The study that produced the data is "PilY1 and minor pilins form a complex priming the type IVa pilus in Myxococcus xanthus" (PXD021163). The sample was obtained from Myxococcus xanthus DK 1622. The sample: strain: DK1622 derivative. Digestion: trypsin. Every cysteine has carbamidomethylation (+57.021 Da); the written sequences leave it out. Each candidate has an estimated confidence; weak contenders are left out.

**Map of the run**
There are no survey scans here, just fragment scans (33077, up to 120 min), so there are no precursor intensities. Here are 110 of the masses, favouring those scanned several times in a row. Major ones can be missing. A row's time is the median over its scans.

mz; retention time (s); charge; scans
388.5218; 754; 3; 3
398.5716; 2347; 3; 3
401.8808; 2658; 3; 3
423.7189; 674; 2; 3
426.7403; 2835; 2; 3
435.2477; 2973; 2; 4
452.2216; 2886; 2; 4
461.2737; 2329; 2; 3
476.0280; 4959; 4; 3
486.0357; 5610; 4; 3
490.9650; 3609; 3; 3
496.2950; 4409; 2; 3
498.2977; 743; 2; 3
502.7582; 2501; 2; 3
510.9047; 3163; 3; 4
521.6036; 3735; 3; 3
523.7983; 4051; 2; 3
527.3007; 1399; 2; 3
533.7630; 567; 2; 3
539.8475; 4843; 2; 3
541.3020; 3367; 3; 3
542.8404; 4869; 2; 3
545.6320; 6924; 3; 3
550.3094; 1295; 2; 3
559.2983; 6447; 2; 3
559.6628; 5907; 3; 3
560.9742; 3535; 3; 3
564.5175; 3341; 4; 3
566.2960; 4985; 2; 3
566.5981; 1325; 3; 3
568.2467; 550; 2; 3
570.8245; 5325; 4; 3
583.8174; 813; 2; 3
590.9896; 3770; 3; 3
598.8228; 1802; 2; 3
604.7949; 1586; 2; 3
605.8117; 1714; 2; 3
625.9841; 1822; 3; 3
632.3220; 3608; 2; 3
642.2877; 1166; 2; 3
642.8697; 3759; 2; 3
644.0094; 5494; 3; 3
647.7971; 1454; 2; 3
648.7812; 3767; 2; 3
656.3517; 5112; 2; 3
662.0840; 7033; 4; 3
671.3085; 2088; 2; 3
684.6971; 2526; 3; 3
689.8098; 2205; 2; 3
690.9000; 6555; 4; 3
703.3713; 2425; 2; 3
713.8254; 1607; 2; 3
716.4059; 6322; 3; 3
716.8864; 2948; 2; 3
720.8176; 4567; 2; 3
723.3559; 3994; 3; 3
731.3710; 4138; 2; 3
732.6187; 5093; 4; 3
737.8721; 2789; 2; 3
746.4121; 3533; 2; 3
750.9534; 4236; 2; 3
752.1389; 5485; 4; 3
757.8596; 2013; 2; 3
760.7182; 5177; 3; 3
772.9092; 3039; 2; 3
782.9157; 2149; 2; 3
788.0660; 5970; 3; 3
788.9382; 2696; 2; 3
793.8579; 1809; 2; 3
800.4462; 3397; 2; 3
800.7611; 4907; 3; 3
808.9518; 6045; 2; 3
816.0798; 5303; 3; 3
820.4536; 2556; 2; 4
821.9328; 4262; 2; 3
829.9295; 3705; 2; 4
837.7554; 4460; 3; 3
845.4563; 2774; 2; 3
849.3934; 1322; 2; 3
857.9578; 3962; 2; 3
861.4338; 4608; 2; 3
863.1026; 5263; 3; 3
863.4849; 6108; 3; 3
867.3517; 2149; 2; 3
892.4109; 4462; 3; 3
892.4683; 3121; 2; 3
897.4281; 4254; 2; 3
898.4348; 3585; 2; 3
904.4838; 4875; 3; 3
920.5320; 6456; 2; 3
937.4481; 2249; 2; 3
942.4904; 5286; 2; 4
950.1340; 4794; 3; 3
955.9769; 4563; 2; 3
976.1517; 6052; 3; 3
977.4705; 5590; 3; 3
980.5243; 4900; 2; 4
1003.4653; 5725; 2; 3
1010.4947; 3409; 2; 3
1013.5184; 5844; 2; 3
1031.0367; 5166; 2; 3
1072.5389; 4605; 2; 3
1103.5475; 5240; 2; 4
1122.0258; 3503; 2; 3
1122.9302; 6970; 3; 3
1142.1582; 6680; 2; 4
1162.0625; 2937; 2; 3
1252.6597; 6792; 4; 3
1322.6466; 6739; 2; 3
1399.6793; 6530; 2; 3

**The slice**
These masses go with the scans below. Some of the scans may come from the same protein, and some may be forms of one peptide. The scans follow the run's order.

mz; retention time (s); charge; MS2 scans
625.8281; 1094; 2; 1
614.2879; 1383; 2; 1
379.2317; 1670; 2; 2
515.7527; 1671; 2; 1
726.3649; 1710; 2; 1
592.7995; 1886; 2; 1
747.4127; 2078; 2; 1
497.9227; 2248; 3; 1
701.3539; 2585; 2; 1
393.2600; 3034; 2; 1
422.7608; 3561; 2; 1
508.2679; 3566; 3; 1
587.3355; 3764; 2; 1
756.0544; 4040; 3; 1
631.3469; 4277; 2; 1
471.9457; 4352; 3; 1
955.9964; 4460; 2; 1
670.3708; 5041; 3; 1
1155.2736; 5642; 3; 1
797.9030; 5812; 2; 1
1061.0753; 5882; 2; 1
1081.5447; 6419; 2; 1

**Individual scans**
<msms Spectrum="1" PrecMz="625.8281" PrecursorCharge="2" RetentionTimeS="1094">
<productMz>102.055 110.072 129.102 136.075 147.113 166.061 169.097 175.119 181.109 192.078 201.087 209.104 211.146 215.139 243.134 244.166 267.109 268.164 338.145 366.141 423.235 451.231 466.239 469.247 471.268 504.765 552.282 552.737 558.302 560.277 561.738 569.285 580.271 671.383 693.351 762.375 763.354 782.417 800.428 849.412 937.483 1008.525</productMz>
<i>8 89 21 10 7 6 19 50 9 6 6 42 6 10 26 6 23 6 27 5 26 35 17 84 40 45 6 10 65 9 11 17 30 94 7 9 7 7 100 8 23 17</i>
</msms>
Interpreted peaks: y7 (800.43), y6 (671.38), Imm-H (110.07), y8 2+ (469.25), y5 (558.30), y1 (175.12), y9 2+ (504.77), internal AH (209.10), y4 (471.27), b4 (451.23), b5 (580.27), internal EAH (338.15), b2 (243.13), a4 (423.24), y8 (937.48), internal HE (267.11), internal PA (169.10), y10 2+ (569.29), y9 (1008.53), a2 (215.14), b7-H2O (762.38), internal AH-CO (181.11), y10-H2O 2+ (560.28), Imm-E (102.06), b6 (693.35), y7-H2O (782.42), a5 (552.28), internal EA (201.09)
Best match: LEAHELSPAQR
Posterior probability: 99%

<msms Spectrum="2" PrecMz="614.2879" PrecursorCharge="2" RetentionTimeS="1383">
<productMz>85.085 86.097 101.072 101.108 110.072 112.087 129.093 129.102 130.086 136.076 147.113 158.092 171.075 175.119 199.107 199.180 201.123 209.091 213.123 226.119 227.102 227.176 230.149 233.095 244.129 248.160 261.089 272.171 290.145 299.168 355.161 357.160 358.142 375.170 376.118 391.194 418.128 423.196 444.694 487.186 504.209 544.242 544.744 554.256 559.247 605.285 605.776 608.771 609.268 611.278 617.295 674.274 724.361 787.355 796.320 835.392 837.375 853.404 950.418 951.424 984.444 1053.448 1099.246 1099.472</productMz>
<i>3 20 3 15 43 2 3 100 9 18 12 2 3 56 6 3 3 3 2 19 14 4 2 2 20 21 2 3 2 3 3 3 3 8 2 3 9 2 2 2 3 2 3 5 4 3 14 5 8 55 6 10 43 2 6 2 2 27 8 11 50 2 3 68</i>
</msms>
Interpreted peaks: y9 (1099.47), y1 (175.12), y5 (611.28), y8 (984.44), y6 (724.36), y7 (853.40), b2 (244.13), Imm-L/I (86.10), b2-H2O (226.12), Imm-Y (136.08), a1 (101.11), p-NH3 2+ (605.78), b2-NH3 (227.10), b3 (375.17), b5 (617.30), y4 (554.26), b3-H2O (357.16), b4 (504.21), b3-NH3 (358.14), p-H2O 2+ (605.29), y3 (391.19), b4-NH3 (487.19), internal ME (261.09), internal ME-CO (233.10), y1-NH3 (158.09), internal DME (376.12), b7 (837.38), Imm-R-NH3 (112.09), y7-H2O (835.39), b9 (1053.45), y2 (290.15)
Best match: KDMELGYTDR
Posterior probability: 99%

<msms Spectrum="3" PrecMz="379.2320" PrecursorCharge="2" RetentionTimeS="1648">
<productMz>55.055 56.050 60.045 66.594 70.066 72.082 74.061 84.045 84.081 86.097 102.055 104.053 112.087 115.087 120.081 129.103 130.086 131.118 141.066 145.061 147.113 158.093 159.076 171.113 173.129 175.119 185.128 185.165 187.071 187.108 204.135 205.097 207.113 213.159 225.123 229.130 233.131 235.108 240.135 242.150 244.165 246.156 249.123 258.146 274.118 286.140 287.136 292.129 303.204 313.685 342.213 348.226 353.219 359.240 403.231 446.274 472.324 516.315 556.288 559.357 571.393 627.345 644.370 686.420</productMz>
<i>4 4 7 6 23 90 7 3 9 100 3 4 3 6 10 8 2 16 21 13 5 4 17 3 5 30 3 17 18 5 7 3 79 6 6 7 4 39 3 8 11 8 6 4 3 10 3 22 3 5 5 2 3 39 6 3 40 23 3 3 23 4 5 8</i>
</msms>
Interpreted peaks: Imm-L/I (86.10), Imm-V (72.08), y4 (472.32), y3 (359.24), y1 (175.12), y5 (571.39), b2 (187.07), internal VI-CO (185.17), a2 (159.08), b3 (286.14), y2 (246.16), y6 (686.42), y2-NH3 (229.13), internal VI (213.16), y3-NH3 (342.21), y1-NH3 (158.09), a3 (258.15), Imm-R-NH3 (112.09), internal LA (185.13)
Best match: ADVILAR
Posterior probability: 99%

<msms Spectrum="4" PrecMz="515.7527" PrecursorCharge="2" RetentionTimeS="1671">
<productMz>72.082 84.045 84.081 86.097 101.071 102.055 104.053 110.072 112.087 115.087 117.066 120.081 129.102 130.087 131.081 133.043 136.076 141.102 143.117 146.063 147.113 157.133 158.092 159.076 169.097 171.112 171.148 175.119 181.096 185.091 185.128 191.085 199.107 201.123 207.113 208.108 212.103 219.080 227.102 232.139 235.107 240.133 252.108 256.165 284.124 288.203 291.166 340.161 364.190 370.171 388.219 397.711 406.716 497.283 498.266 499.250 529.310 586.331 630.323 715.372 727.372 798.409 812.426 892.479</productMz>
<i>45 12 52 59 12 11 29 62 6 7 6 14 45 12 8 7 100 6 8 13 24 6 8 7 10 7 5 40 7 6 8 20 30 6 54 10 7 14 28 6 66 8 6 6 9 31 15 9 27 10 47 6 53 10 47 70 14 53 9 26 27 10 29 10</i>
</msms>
Interpreted peaks: Imm-L/I (86.10), y6 (586.33), y8 2+ (406.72), y1 (175.12), Imm-M (104.05), y8 (812.43), y7 (715.37), a2 (191.09), y5 (529.31), b2 (219.08), Imm-E-H2O (84.05), Imm-E (102.06), internal PEG (284.12), y1-NH3 (158.09), y8-H2O 2+ (397.71), y2 (232.14), Imm-R-NH3 (112.09)
Best match: MSPEGPLSGR
Posterior probability: 99%

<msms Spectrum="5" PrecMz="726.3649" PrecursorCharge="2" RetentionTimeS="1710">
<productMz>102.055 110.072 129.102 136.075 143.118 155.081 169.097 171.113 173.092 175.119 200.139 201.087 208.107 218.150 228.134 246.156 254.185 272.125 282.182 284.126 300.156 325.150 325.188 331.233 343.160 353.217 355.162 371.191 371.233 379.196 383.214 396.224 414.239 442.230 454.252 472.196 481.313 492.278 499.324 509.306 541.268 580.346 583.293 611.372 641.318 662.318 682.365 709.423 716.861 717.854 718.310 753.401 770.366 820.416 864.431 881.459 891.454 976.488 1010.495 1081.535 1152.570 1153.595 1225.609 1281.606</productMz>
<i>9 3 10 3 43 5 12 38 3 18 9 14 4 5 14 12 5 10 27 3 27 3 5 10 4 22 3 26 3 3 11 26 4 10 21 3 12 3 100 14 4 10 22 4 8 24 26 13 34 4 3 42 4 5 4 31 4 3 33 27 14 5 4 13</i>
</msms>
Interpreted peaks: a2 (143.12), y7 (753.40), b2 (171.11), y9 (1010.50), y8 (881.46), y10 (1081.54), b3 (300.16), b4 (371.19), y6 (682.37), y5 (583.29), y4 (454.25), y1 (175.12), internal EA (201.09), y11 (1152.57), y12 (1281.61), y2 (246.16), y3 (383.21), b5 (442.23), internal EAA (272.13), Imm-E (102.06), y12 2+ (641.32), b8 (770.37), y10 2+ (541.27), p-NH3 2+ (717.85), y8-NH3 (864.43), internal EA-CO (173.09), Imm-H (110.07)
Best match: AVEAAEQAVEAHAR
Posterior probability: 99%

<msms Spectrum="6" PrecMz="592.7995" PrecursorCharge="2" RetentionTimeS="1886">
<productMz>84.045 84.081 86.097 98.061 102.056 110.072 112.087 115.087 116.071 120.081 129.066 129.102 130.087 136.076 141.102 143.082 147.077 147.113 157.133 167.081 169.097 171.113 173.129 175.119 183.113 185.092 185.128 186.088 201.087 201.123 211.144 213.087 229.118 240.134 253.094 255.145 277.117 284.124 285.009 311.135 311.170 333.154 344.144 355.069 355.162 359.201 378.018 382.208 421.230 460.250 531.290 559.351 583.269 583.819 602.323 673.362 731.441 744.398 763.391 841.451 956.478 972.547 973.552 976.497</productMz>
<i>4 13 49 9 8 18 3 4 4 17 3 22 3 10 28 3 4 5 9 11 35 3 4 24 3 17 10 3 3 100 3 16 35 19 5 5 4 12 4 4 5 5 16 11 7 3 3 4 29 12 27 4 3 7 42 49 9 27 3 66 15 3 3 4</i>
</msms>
Interpreted peaks: a2 (201.12), y9 (841.45), y7 (673.36), Imm-L/I (86.10), y6 (602.32), b2 (229.12), internal PA (169.10), y9 2+ (421.23), internal PA-CO (141.10), y5 (531.29), y8 (744.40), y1 (175.12), internal PAA (240.13), internal SP (185.09), internal DP (213.09), b3 (344.14), y10 (956.48), y4 (460.25), internal DPA (284.12), internal SP-H2O (167.08), internal DPAA (355.16), y2-NH3 (255.15), internal PAAA (311.17), internal PAAAA (382.21), internal AA-CO (115.09), y3 (359.20), Imm-R-NH3 (112.09), internal AA (143.08), b6 (583.27)
Best match: DLDPAAAATSPR
Posterior probability: 99%

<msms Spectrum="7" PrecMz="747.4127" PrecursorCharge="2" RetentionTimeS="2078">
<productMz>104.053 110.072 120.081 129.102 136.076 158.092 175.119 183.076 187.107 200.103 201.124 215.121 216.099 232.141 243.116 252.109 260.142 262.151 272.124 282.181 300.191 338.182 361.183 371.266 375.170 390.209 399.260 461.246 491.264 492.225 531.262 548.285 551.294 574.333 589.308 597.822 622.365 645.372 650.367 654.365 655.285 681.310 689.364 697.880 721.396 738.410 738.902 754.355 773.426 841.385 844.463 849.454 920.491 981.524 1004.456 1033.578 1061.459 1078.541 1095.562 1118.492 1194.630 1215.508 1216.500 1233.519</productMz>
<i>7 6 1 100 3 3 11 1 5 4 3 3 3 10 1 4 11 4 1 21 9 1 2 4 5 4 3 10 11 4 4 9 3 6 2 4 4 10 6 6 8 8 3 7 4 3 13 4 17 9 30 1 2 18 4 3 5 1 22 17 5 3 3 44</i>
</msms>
Interpreted peaks: y8 (844.46), y10 (1095.56), b3-H2O (282.18), y9 (981.52), y7 (773.43), p-NH3 2+ (738.90), y1 (175.12), y9 2+ (491.26), y4 (461.25), y6 (645.37), b3 (300.19), y10 2+ (548.29), y13 2+ (697.88), Imm-H (110.07), y12 2+ (654.37), y5 (574.33), b6 (650.37), y11 (1194.63), b2 (187.11), internal AQ (200.10), b7 (721.40), y11 2+ (597.82), a6 (622.37), y3 (390.21), y2 (262.15), a4 (371.27), internal NH (252.11), p-H2O 2+ (738.41), y1-NH3 (158.09), b4 (399.26), internal SL (201.12), y13-NH3 2+ (689.36), internal QS (216.10), b10 (1033.58), y11-NH3 2+ (589.31), b9 (920.49), b8 (849.45), y10-NH3 (1078.54)
Best match: VSLVNHAQAIAQSR
Posterior probability: 99%
Further peaks fit a co-eluting peptide: MKDGGYSVYMEGR [z=2] - y2 (232.14), b2 (260.14), y3 (361.18), b3 (375.17), y4 (492.23), y5 (655.29), y6 (754.36), y7 (841.39), y8 (1004.46), y10 (1118.49), y11 (1233.52)

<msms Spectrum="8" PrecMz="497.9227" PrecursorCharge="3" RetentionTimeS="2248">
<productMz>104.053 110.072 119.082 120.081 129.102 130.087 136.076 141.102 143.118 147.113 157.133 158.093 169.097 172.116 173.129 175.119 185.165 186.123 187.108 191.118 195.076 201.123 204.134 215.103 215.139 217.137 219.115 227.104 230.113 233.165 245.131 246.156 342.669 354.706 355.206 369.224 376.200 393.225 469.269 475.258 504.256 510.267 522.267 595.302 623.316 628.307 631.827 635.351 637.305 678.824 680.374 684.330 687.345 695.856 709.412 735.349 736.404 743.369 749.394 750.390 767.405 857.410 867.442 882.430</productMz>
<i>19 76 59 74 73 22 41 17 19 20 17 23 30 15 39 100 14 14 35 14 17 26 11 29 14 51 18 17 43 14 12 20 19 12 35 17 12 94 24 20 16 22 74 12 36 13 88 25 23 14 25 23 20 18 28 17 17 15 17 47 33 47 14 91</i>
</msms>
Interpreted peaks: y1 (175.12), y3 (393.23), y10 2+ (631.83), Imm-F (120.08), y4 (522.27), b7 (857.41), b2 (230.11), y10-NH3 2+ (623.32), y5 (635.35), y1-NH3 (158.09), y11-NH3 2+ (687.35), y2 (246.16), y11 2+ (695.86), y6 (749.39), y4-H2O (504.26), b6 (743.37), y3-NH3 (376.20)
Best match: TQLRDENLEFAR
Posterior probability: 99%

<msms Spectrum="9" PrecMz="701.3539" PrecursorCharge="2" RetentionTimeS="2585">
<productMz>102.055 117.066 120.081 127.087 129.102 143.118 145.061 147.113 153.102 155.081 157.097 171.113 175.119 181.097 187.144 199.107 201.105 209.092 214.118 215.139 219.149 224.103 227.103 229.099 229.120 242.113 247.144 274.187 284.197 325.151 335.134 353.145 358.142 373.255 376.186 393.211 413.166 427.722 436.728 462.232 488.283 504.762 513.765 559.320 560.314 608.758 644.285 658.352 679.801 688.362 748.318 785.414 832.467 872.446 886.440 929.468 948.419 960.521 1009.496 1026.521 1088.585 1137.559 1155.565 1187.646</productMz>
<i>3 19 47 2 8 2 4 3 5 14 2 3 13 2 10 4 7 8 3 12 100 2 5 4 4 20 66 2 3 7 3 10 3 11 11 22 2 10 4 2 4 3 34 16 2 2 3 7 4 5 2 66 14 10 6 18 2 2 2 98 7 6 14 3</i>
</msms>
Interpreted peaks: a2 (219.15), y10 (1026.52), b2 (247.14), y7 (785.41), Imm-F (120.08), y10 2+ (513.77), y7 2+ (393.21), internal PGS (242.11), internal GS-CO (117.07), y9 (929.47), y5 (559.32), internal PG (155.08), y11 (1155.57), y1 (175.12), y3 (373.26), b3 (376.19), y8-H2O 2+ (427.72), y8 (872.45), internal EP-H2O (209.09), y11-H2O (1137.56), internal EP (227.10), y6 (688.36), internal GS (145.06), y4 (488.28), internal VE (229.12), internal EP-CO (199.11), y8 2+ (436.73), Imm-E (102.06), y10-H2O 2+ (504.76), internal PG-CO (127.09), y2 (274.19), internal PEAD (413.17), internal PGS-H2O (224.10), y10-NH3 (1009.50)
Best match: FVEPGSPEADVVR
Posterior probability: 99%

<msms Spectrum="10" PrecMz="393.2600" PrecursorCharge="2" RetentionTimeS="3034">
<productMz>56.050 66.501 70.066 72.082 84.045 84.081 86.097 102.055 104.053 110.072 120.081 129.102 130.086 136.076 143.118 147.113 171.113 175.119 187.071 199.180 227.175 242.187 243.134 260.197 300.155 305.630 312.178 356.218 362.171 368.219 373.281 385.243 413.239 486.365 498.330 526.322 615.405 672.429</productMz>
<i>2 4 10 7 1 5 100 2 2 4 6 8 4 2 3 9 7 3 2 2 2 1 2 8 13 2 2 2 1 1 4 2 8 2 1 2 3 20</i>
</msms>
Interpreted peaks: Imm-L/I (86.10), y6 (672.43), b3 (300.16), y1 (147.11), y1-H2O (129.10), b4 (413.24), y2 (260.20), b2 (171.11), Imm-K-NH3 (84.08), y1-NH3 (130.09), y3 (373.28), a2 (143.12), y5 (615.41), y4 (486.37), Imm-E (102.06), a4 (385.24), internal LL (227.18), internal EL (243.13), internal LL-CO (199.18), b5 (526.32), internal GE (187.07), internal ELL (356.22), a5 (498.33), y2-H2O (242.19), Imm-E-H2O (84.05)
Best match: LGELLIK
Posterior probability: 99%

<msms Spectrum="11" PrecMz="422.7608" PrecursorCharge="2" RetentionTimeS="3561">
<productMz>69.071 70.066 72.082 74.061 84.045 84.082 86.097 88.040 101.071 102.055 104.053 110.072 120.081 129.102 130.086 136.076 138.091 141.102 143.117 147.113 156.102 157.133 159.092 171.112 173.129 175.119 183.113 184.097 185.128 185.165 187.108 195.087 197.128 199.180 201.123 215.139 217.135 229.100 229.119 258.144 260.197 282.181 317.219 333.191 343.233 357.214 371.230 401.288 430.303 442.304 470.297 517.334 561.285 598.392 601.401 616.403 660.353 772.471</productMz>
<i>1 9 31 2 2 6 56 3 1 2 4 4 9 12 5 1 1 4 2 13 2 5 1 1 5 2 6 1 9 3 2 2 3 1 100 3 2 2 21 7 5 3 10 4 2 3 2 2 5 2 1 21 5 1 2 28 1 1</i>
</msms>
Interpreted peaks: a2 (201.12), Imm-L/I (86.10), Imm-V (72.08), y6 (616.40), y5 (517.33), b2 (229.12), y1 (147.11), y1-H2O (129.10), y3 (317.22), internal SLG (258.14), Imm-K-NH3 (84.08), y4 (430.30), y1-NH3 (130.09), y2 (260.20), internal VSLG (357.21), a1 (88.04), internal SLGL (371.23), internal VS (187.11), internal LG-CO (143.12), internal LG (171.11), y6-H2O (598.39)
Best match: DLVSLGLK
Posterior probability: 99%

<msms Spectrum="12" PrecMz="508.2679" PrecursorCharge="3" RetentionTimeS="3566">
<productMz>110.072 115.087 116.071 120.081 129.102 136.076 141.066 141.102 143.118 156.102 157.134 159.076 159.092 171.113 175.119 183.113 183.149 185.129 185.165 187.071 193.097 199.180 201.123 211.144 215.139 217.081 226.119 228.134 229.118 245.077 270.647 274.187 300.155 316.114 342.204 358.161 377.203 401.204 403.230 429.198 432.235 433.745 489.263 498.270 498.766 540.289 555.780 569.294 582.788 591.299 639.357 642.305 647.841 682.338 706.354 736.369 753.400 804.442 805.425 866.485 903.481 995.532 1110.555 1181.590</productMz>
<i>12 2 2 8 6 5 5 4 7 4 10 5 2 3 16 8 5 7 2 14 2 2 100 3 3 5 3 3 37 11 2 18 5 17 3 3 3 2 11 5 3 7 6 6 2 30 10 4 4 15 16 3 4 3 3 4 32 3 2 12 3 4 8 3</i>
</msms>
Interpreted peaks: a2 (201.12), b2 (229.12), y6 (753.40), y4 (540.29), y2 (274.19), internal ADE (316.11), y1 (175.12), y5 (639.36), y10 2+ (591.30), internal AD (187.07), Imm-H (110.07), y7 (866.49), internal DE (245.08), y3 (403.23), internal IA-CO (157.13), y9 2+ (555.78), y9 (1110.56), internal IA (185.13), y7 2+ (433.75), y8-H2O 2+ (489.26), y8 2+ (498.27), internal AD-CO (159.08), internal IADE (429.20), internal IAD (300.16), internal DE-CO (217.08), y8 (995.53), y10-NH3 2+ (582.79), y6-NH3 (736.37), y11 2+ (647.84), internal DEL (358.16), y6 2+ (377.20), internal LN (228.13), b3 (342.20), y10 (1181.59), y4 2+ (270.65)
Best match: DLIADELNVHEVR
Posterior probability: 99%

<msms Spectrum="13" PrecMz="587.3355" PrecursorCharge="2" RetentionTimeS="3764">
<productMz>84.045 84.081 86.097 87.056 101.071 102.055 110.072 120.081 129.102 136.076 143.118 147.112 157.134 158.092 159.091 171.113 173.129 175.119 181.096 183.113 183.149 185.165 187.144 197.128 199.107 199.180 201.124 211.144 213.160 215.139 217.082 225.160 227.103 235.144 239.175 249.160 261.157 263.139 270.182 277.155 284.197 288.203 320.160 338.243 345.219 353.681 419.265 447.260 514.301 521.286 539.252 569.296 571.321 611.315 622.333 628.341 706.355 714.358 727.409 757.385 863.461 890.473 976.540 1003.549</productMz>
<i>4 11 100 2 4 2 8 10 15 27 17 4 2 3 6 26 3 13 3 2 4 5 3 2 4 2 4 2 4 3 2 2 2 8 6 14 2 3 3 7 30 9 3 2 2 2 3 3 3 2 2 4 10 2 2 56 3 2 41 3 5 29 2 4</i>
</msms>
Interpreted peaks: Imm-L/I (86.10), y6 (628.34), y7 (727.41), b3 (284.20), y8 (890.47), Imm-Y (136.08), b2 (171.11), a2 (143.12), y1 (175.12), y5 (571.32), y2 (288.20), internal YV-CO (235.14), y5-H2O 2+ (277.16), Imm-E-H2O (84.05), y9 (1003.55), internal PE-CO (199.11), y4 (514.30), a4 (419.27), internal YV (263.14), internal YVG (320.16), b4 (447.26), y1-NH3 (158.09), Imm-E (102.06), y6-NH3 (611.32), internal PE (227.10)
Best match: GLLYVGGPEIR
Posterior probability: 99%

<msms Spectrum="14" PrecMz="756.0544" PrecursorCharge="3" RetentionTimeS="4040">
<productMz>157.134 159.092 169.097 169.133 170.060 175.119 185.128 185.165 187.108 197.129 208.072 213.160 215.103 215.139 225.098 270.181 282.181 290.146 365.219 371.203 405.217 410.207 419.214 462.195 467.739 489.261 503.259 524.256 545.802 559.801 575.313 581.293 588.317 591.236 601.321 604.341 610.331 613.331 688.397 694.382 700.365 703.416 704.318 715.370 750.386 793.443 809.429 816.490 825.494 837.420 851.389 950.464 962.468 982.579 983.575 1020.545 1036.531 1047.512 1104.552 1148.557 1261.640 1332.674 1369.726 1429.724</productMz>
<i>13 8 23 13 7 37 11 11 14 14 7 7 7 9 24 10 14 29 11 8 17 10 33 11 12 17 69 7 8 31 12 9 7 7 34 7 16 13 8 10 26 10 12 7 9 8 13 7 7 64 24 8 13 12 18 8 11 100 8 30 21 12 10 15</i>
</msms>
Interpreted peaks: y9 (1047.51), b9 2+ (503.26), b7 (837.42), y1 (175.12), b11-H2O 2+ (601.32), b7 2+ (419.21), b10 2+ (559.80), y10 (1148.56), y2 (290.15), b6 (700.37), y7 (851.39), internal SH (225.10), internal PA (169.10), y11 (1261.64), b11 2+ (610.33), y13 (1429.72), internal VD-CO (187.11), internal PV (197.13), internal PAL (282.18), internal AL-CO (157.13), internal PV-CO (169.13), b5 (613.33), a7 (809.43), y6 (704.32), y12 (1332.67), b8 2+ (467.74), internal AL (185.13), y4 (462.20), b7-H2O 2+ (410.21), p-NH3 3+ (750.39), internal LT (215.14), b3 (371.20), y8 (950.46), internal VD (215.10), y9 2+ (524.26), y5 (591.24), y13 2+ (715.37)
Best match: RVDLESHPALTPVFLEGDDR
Posterior probability: 99%

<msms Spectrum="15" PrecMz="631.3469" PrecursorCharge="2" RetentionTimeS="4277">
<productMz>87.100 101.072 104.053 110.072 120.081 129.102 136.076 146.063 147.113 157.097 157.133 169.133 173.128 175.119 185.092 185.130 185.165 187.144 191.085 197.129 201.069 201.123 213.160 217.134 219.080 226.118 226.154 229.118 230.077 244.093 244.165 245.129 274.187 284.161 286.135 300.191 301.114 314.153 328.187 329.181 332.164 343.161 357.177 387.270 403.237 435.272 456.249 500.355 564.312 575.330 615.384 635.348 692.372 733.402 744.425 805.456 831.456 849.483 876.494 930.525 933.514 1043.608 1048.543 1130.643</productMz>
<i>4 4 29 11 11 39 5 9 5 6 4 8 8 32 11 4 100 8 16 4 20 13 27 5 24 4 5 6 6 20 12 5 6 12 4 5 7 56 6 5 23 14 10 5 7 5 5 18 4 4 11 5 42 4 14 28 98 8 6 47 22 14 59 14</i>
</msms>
Interpreted peaks: y7 (831.46), b3-H2O (314.15), y8 (930.53), y1 (175.12), Imm-M (104.05), b2 (219.08), b3 (332.16), b2-H2O (201.07), y4 (500.36), a2 (191.09), y6 (744.43), y10 (1130.64), y9 (1043.61), internal SL (201.12), y5 (615.38), internal SL-CO (173.13), internal DI (229.12), y2 (274.19), y3 (387.27), internal SLV (300.19)
Best match: MSLVSEDILVR
Posterior probability: 99%
Further peaks fit a co-eluting peptide: VIDGAIGAEFLR [z=2] - b2 (213.16), b3 (328.19), y3 (435.27), b5 (456.25), y4 (564.31), y5 (635.35), y6 (692.37), y7 (805.46), y8 (876.49), y9 (933.51), y10 (1048.54)

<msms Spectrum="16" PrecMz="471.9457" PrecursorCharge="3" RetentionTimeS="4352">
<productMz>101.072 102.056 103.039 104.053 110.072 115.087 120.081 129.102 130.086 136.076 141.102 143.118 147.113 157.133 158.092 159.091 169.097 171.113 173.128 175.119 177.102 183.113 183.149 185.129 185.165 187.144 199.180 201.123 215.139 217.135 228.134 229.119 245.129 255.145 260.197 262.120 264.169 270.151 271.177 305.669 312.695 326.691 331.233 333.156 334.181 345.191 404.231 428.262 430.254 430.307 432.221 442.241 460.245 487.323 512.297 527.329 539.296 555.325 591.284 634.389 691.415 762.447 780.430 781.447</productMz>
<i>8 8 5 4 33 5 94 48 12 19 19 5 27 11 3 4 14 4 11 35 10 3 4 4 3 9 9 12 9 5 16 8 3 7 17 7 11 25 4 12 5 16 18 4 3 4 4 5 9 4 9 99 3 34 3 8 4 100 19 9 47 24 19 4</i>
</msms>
Interpreted peaks: b5 (555.33), b4 (442.24), Imm-F (120.08), y1-H2O (129.10), y7 (691.42), y5 (487.32), y1 (147.11), y8 (762.45), b8 (780.43), internal PA-CO (141.10), y3 (331.23), y2 (260.20), b6 2+ (326.69), internal GVA (228.13), internal PA (169.10), y1-NH3 (130.09), internal LD-CO (201.12), internal AL-CO (157.13), y6 (634.39), y9 2+ (430.25), internal LD (229.12), a5 (527.33), internal GFG (262.12), internal VA-CO (143.12), internal AGFG (333.16), y4 (430.31), internal AL (185.13), internal VA (171.11)
Best match: GRLDLPAGFGVALK
Posterior probability: 99%

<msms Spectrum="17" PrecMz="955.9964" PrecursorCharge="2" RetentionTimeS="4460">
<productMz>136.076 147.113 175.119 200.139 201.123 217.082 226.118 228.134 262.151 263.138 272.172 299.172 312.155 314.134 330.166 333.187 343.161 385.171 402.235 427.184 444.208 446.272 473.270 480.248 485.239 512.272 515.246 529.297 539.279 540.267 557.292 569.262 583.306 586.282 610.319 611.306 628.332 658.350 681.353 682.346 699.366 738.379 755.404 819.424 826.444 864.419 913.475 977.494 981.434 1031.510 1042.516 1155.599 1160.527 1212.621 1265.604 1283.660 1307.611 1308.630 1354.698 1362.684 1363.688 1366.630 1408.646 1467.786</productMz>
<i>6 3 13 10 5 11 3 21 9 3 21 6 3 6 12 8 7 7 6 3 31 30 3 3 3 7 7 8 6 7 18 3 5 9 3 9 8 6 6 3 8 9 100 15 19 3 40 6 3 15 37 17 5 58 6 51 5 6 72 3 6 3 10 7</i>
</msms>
Interpreted peaks: y7 (755.40), y14 (1354.70), y12 (1212.62), y13 (1283.66), y9 (913.48), y10 (1042.52), b4 (444.21), y4 (446.27), internal LN (228.13), y8 (826.44), b5 (557.29), y11 (1155.60), y1 (175.12), b3 (330.17), b2 (217.08), internal LN-CO (200.14), b8-H2O (738.38), b6-NH3 (611.31), y2 (262.15), b7 (699.37), y3 (333.19), b6 (628.33), a5 (529.30), b5-NH3 (540.27), internal DLN (343.16), y15 (1467.79), internal ESAP (385.17), y6 (658.35), internal NIA (299.17), b5-H2O (539.28), b7-H2O (681.35), b3-H2O (312.16), b7-NH3 (682.35), b4-NH3 (427.18), b6-H2O (610.32)
Best match: TDLNIAAGLESAPPDLASR
Posterior probability: 99%
Further peaks fit a co-eluting peptide: GTGTSVTFEPDPEIFGEK [z=2] - y1 (147.11), y4 (480.25), y7 (819.42), y9 (1031.51), y11 (1307.61)

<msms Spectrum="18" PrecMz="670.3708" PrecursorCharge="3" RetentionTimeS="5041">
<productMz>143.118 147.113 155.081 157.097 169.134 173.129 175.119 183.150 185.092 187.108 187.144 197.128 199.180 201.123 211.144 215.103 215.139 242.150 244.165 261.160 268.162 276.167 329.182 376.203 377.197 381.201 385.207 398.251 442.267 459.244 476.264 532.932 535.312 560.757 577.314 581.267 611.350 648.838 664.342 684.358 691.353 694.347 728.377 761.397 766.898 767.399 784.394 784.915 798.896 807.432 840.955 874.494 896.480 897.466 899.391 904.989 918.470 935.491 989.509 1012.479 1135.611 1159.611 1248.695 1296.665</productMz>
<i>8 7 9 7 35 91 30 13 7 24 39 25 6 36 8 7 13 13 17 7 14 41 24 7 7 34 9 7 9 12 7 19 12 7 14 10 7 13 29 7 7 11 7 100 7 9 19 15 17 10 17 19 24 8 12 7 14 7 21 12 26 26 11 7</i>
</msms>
Interpreted peaks: y7 (761.40), a2 (173.13), b2 (201.12), y7 2+ (381.20), y1 (175.12), y6 (664.34), b11 (1135.61), y11 (1159.61), b3 (329.18), y17-NH3 2+ (896.48), y9 (989.51), y16 2+ (840.96), y5 (577.31), y12 2+ (648.84), internal IP-CO (183.15), internal LQ (242.15), b12 (1248.70), b4 (442.27), internal PSTV (385.21), internal IP (211.14), y4 (476.26), y12 (1296.67), y17 2+ (904.99), internal PS (185.09), internal PS-CO (157.10), y3 (377.20), y13 2+ (684.36)
Best match: SLQLLSAHGIDIPSTVMAR
Posterior probability: 90%

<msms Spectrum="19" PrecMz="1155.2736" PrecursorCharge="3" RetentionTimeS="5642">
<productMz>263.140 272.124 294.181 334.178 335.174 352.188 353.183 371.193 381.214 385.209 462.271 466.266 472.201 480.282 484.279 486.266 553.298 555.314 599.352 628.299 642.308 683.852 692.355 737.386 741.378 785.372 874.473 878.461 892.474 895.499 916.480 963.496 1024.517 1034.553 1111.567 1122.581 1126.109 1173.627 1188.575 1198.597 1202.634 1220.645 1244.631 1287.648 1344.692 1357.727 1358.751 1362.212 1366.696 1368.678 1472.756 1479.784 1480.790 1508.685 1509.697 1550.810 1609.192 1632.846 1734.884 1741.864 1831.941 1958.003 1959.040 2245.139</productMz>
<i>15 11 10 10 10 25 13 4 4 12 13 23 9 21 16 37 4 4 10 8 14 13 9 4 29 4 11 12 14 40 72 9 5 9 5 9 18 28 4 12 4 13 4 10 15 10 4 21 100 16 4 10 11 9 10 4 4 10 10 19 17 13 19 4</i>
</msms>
Interpreted peaks: y13 (1366.70), y18 2+ (916.48), y8 (895.50), y4 (486.27), b8 (741.38), b5-H2O (466.27), y27 2+ (1362.21), internal PPVSV (480.28), y18 (1831.94), b5 (484.28), internal PPSA (353.18), y13 2+ (683.85), b13 (1220.65), y8-NH3 (878.46), y11 (1198.60), b4 (385.21), b3 (272.12), y14 isotope (1480.79), internal PPV (294.18), y5 (599.35), b17 (1632.85), y17 (1734.88), y14 (1479.78), y22 2+ (1122.58), internal PASSE (472.20), b11 (1034.55), y10 (1111.57), b13-H2O (1202.63), b6 (555.31), internal PPVS (381.21), y15 (1550.81)
Best match: AEALVAGEPPVSVPDLSPPSALPASSEPAQLPVDR
Posterior probability: 99%

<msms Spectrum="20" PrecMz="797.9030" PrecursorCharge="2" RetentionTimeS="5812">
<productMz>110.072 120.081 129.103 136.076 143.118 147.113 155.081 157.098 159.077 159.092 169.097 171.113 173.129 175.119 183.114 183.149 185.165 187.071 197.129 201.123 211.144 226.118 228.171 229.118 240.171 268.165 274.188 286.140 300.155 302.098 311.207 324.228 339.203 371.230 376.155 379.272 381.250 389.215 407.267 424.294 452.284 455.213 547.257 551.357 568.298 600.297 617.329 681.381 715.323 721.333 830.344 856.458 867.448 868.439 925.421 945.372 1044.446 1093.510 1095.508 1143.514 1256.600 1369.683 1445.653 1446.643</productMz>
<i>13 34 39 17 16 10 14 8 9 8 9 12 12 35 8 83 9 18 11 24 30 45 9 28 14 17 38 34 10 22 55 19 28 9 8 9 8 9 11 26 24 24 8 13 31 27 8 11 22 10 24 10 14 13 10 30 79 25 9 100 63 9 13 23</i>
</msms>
Interpreted peaks: y9 (1143.51), y8 (1044.45), y10 (1256.60), a4 (311.21), b3 (226.12), y1 (175.12), Imm-F (120.08), y7 (945.37), b4 (339.20), y4 (600.30), a5 (424.29), b5 (452.28), y6 (830.34), y5 (715.32), internal PIL (324.23), internal GPI (268.17), b6 (551.36), y11 (1369.68), internal GPIL (381.25)
Best match: AGPILVVDDDMFFR
Posterior probability: 99%

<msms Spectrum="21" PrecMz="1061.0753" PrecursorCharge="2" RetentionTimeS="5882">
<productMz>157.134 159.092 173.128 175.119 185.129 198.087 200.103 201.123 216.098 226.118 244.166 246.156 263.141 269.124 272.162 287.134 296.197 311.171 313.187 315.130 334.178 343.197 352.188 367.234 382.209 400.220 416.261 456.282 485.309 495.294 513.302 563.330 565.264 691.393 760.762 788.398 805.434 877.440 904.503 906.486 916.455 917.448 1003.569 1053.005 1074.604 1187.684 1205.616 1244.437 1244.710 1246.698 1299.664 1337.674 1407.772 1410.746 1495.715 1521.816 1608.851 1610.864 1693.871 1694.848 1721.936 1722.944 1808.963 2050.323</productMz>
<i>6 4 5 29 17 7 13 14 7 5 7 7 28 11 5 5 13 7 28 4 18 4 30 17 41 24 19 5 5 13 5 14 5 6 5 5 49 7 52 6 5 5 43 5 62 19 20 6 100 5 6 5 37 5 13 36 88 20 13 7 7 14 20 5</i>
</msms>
Interpreted peaks: y12 (1244.71), y15 (1608.85), y10 (1074.60), y8 (904.50), y7 (805.43), y9 (1003.57), b4-H2O (382.21), y13 (1407.77), y14 (1521.82), y1 (175.12), b3 (313.19), b4 (400.22), y17 (1808.96), y4 (416.26), y11 (1187.68), internal YGL (334.18), b2 (185.13), internal SI (201.12), y16 isotope (1722.94), y5 (563.33), b5-H2O (495.29), internal AQ (200.10), internal AQS-H2O (269.12), internal QS (216.10), y2 (246.16), internal QS-H2O (198.09), y16 (1721.94), b8 (877.44), a2 (157.13), y6 (691.39), y7-NH3 (788.40), b5 (513.30), a5 (485.31), internal AQS (287.13), internal SI-CO (173.13), b9-H2O (916.46)
Best match: IAQSISNYGLAVVNQFGLAR
Posterior probability: 99%

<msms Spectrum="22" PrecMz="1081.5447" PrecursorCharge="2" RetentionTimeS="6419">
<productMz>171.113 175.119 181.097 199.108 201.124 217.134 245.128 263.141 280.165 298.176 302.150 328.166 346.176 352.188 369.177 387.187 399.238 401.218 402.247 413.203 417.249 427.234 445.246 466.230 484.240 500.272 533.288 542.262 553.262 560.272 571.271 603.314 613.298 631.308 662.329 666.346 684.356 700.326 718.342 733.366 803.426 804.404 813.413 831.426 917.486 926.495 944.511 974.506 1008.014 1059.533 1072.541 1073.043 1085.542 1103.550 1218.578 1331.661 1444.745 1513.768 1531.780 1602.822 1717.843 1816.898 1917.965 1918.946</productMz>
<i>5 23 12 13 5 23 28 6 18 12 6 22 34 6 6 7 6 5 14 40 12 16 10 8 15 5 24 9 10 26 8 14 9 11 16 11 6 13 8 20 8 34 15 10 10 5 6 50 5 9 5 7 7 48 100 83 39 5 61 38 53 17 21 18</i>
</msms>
Interpreted peaks: y12 (1218.58), y13 (1331.66), y15 (1531.78), y17 (1717.84), y10 (974.51), y11 (1103.55), internal PTVD (413.20), y14 (1444.75), y16 (1602.82), y8 (804.40), b3 (346.18), b2 (245.13), b5 (560.27), y5 (533.29), a2 (217.13), y1 (175.12), b3-H2O (328.17), y19 (1917.97), y7 (733.37), internal PTV-H2O (280.17), y18 (1816.90), y6 (662.33), b4-H2O (427.23), internal PTVDA (484.24), b8-H2O (813.41), a6 (603.31), y4 (402.25), internal PT (199.11), b7-H2O (700.33), internal PT-H2O (181.10), a4 (417.25), internal PTV (298.18), b6 (631.31), y9 (917.49), b4 (445.25), b8 (831.43), b10 (1059.53), b6-H2O (613.30), b5-H2O (542.26), a8 (803.43), b7 (718.34), internal PTVDAS (571.27), internal TVDA (387.19), p-H2O 2+ isotope (1073.04), y11-H2O (1085.54), b9 (944.51), y15-H2O (1513.77), y20 2+ (1008.01), internal GL (171.11), p-H2O 2+ (1072.54), internal TV (201.12), b9-H2O (926.50)
Best match: FPTVDASLIDEGLAAEMGAVR
Posterior probability: 99%

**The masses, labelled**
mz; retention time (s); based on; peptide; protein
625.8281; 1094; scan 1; LEAHELSPAQR; Alpha-L-glutamate ligases, RimK family (Q1D7V4)
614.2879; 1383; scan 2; KDMELGYTDR; ileS
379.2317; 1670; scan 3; ADVILAR; ileS
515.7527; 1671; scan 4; MSPEGPLSGR; Response regulator/GGDEF/GAF domain protein (Q1D2B5)
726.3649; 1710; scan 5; AVEAAEQAVEAHAR; Uncharacterized protein (Q1D5Z9)
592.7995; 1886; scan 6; DLDPAAAATSPR; General secretion pathway protein E, N-terminal domain protein (Q1D3E0)
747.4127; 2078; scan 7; VSLVNHAQAIAQSR; Alpha-L-glutamate ligases, RimK family (Q1D7V4)
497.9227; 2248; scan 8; TQLRDENLEFAR; Response regulator/GGDEF/GAF domain protein (Q1D2B5)
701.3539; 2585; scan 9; FVEPGSPEADVVR; ileS
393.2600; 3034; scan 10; LGELLIK; General secretion pathway protein E, N-terminal domain protein (Q1D3E0)
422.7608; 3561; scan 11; DLVSLGLK; ileS
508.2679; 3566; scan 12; DLIADELNVHEVR; ileS
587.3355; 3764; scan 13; GLLYVGGPEIR; Response regulator/GGDEF/GAF domain protein (Q1D2B5)
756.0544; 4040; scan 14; RVDLESHPALTPVFLEGDDR; Response regulator/GGDEF/GAF domain protein (Q1D2B5)
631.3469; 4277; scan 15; MSLVSEDILVR; General secretion pathway protein E, N-terminal domain protein (Q1D3E0)
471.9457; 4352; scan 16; GRLDLPAGFGVALK; Uncharacterized protein (Q1D5Z9)
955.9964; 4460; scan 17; TDLNIAAGLESAPPDLASR; Response regulator/GGDEF/GAF domain protein (Q1D2B5)
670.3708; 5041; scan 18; SLQLLSAHGIDIPSTVMAR; Alpha-L-glutamate ligases, RimK family (Q1D7V4)
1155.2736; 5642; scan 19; AEALVAGEPPVSVPDLSPPSALPASSEPAQLPVDR; Alpha-L-glutamate ligases, RimK family (Q1D7V4)
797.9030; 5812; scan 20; AGPILVVDDDMFFR; Response regulator/GGDEF/GAF domain protein (Q1D2B5)
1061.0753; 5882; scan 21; IAQSISNYGLAVVNQFGLAR; Alpha-L-glutamate ligases, RimK family (Q1D7V4)
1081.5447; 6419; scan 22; FPTVDASLIDEGLAAEMGAVR; ileS

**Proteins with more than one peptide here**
- Scans 1, 7, 18, 19 and 21: 5 peptides of Alpha-L-glutamate ligases, RimK family (MXAN_3061, Q1D7V4). These scans cover residues 65-98, 103-121, 219-229 and 285-319 of its 333 residues.
- Scans 2, 3, 9, 11, 12 and 22: 6 peptides of Isoleucine--tRNA ligase (ileS, Q1CZ22). These scans cover residues 985-1013, 1029-1035, 1047-1072 and 1179-1188 of its 1247 residues.
- Scans 4, 8, 13, 14, 17 and 20: 6 peptides of Response regulator/GGDEF/GAF domain protein (MXAN_5053, Q1D2B5). These scans cover residues 2-15, 128-139, 205-214, 507-536 and 543-562 of its 616 residues.
- Scans 5 and 16: 2 peptides of Uncharacterized protein (MXAN_3740, Q1D5Z9). These scans cover residues 90-117 of its 153 residues.
- Scans 6, 10 and 15: 3 peptides of General secretion pathway protein E, N-terminal domain protein (MXAN_4667, Q1D3E0). These scans cover residues 6-12, 42-52 and 172-183 of its 251 residues.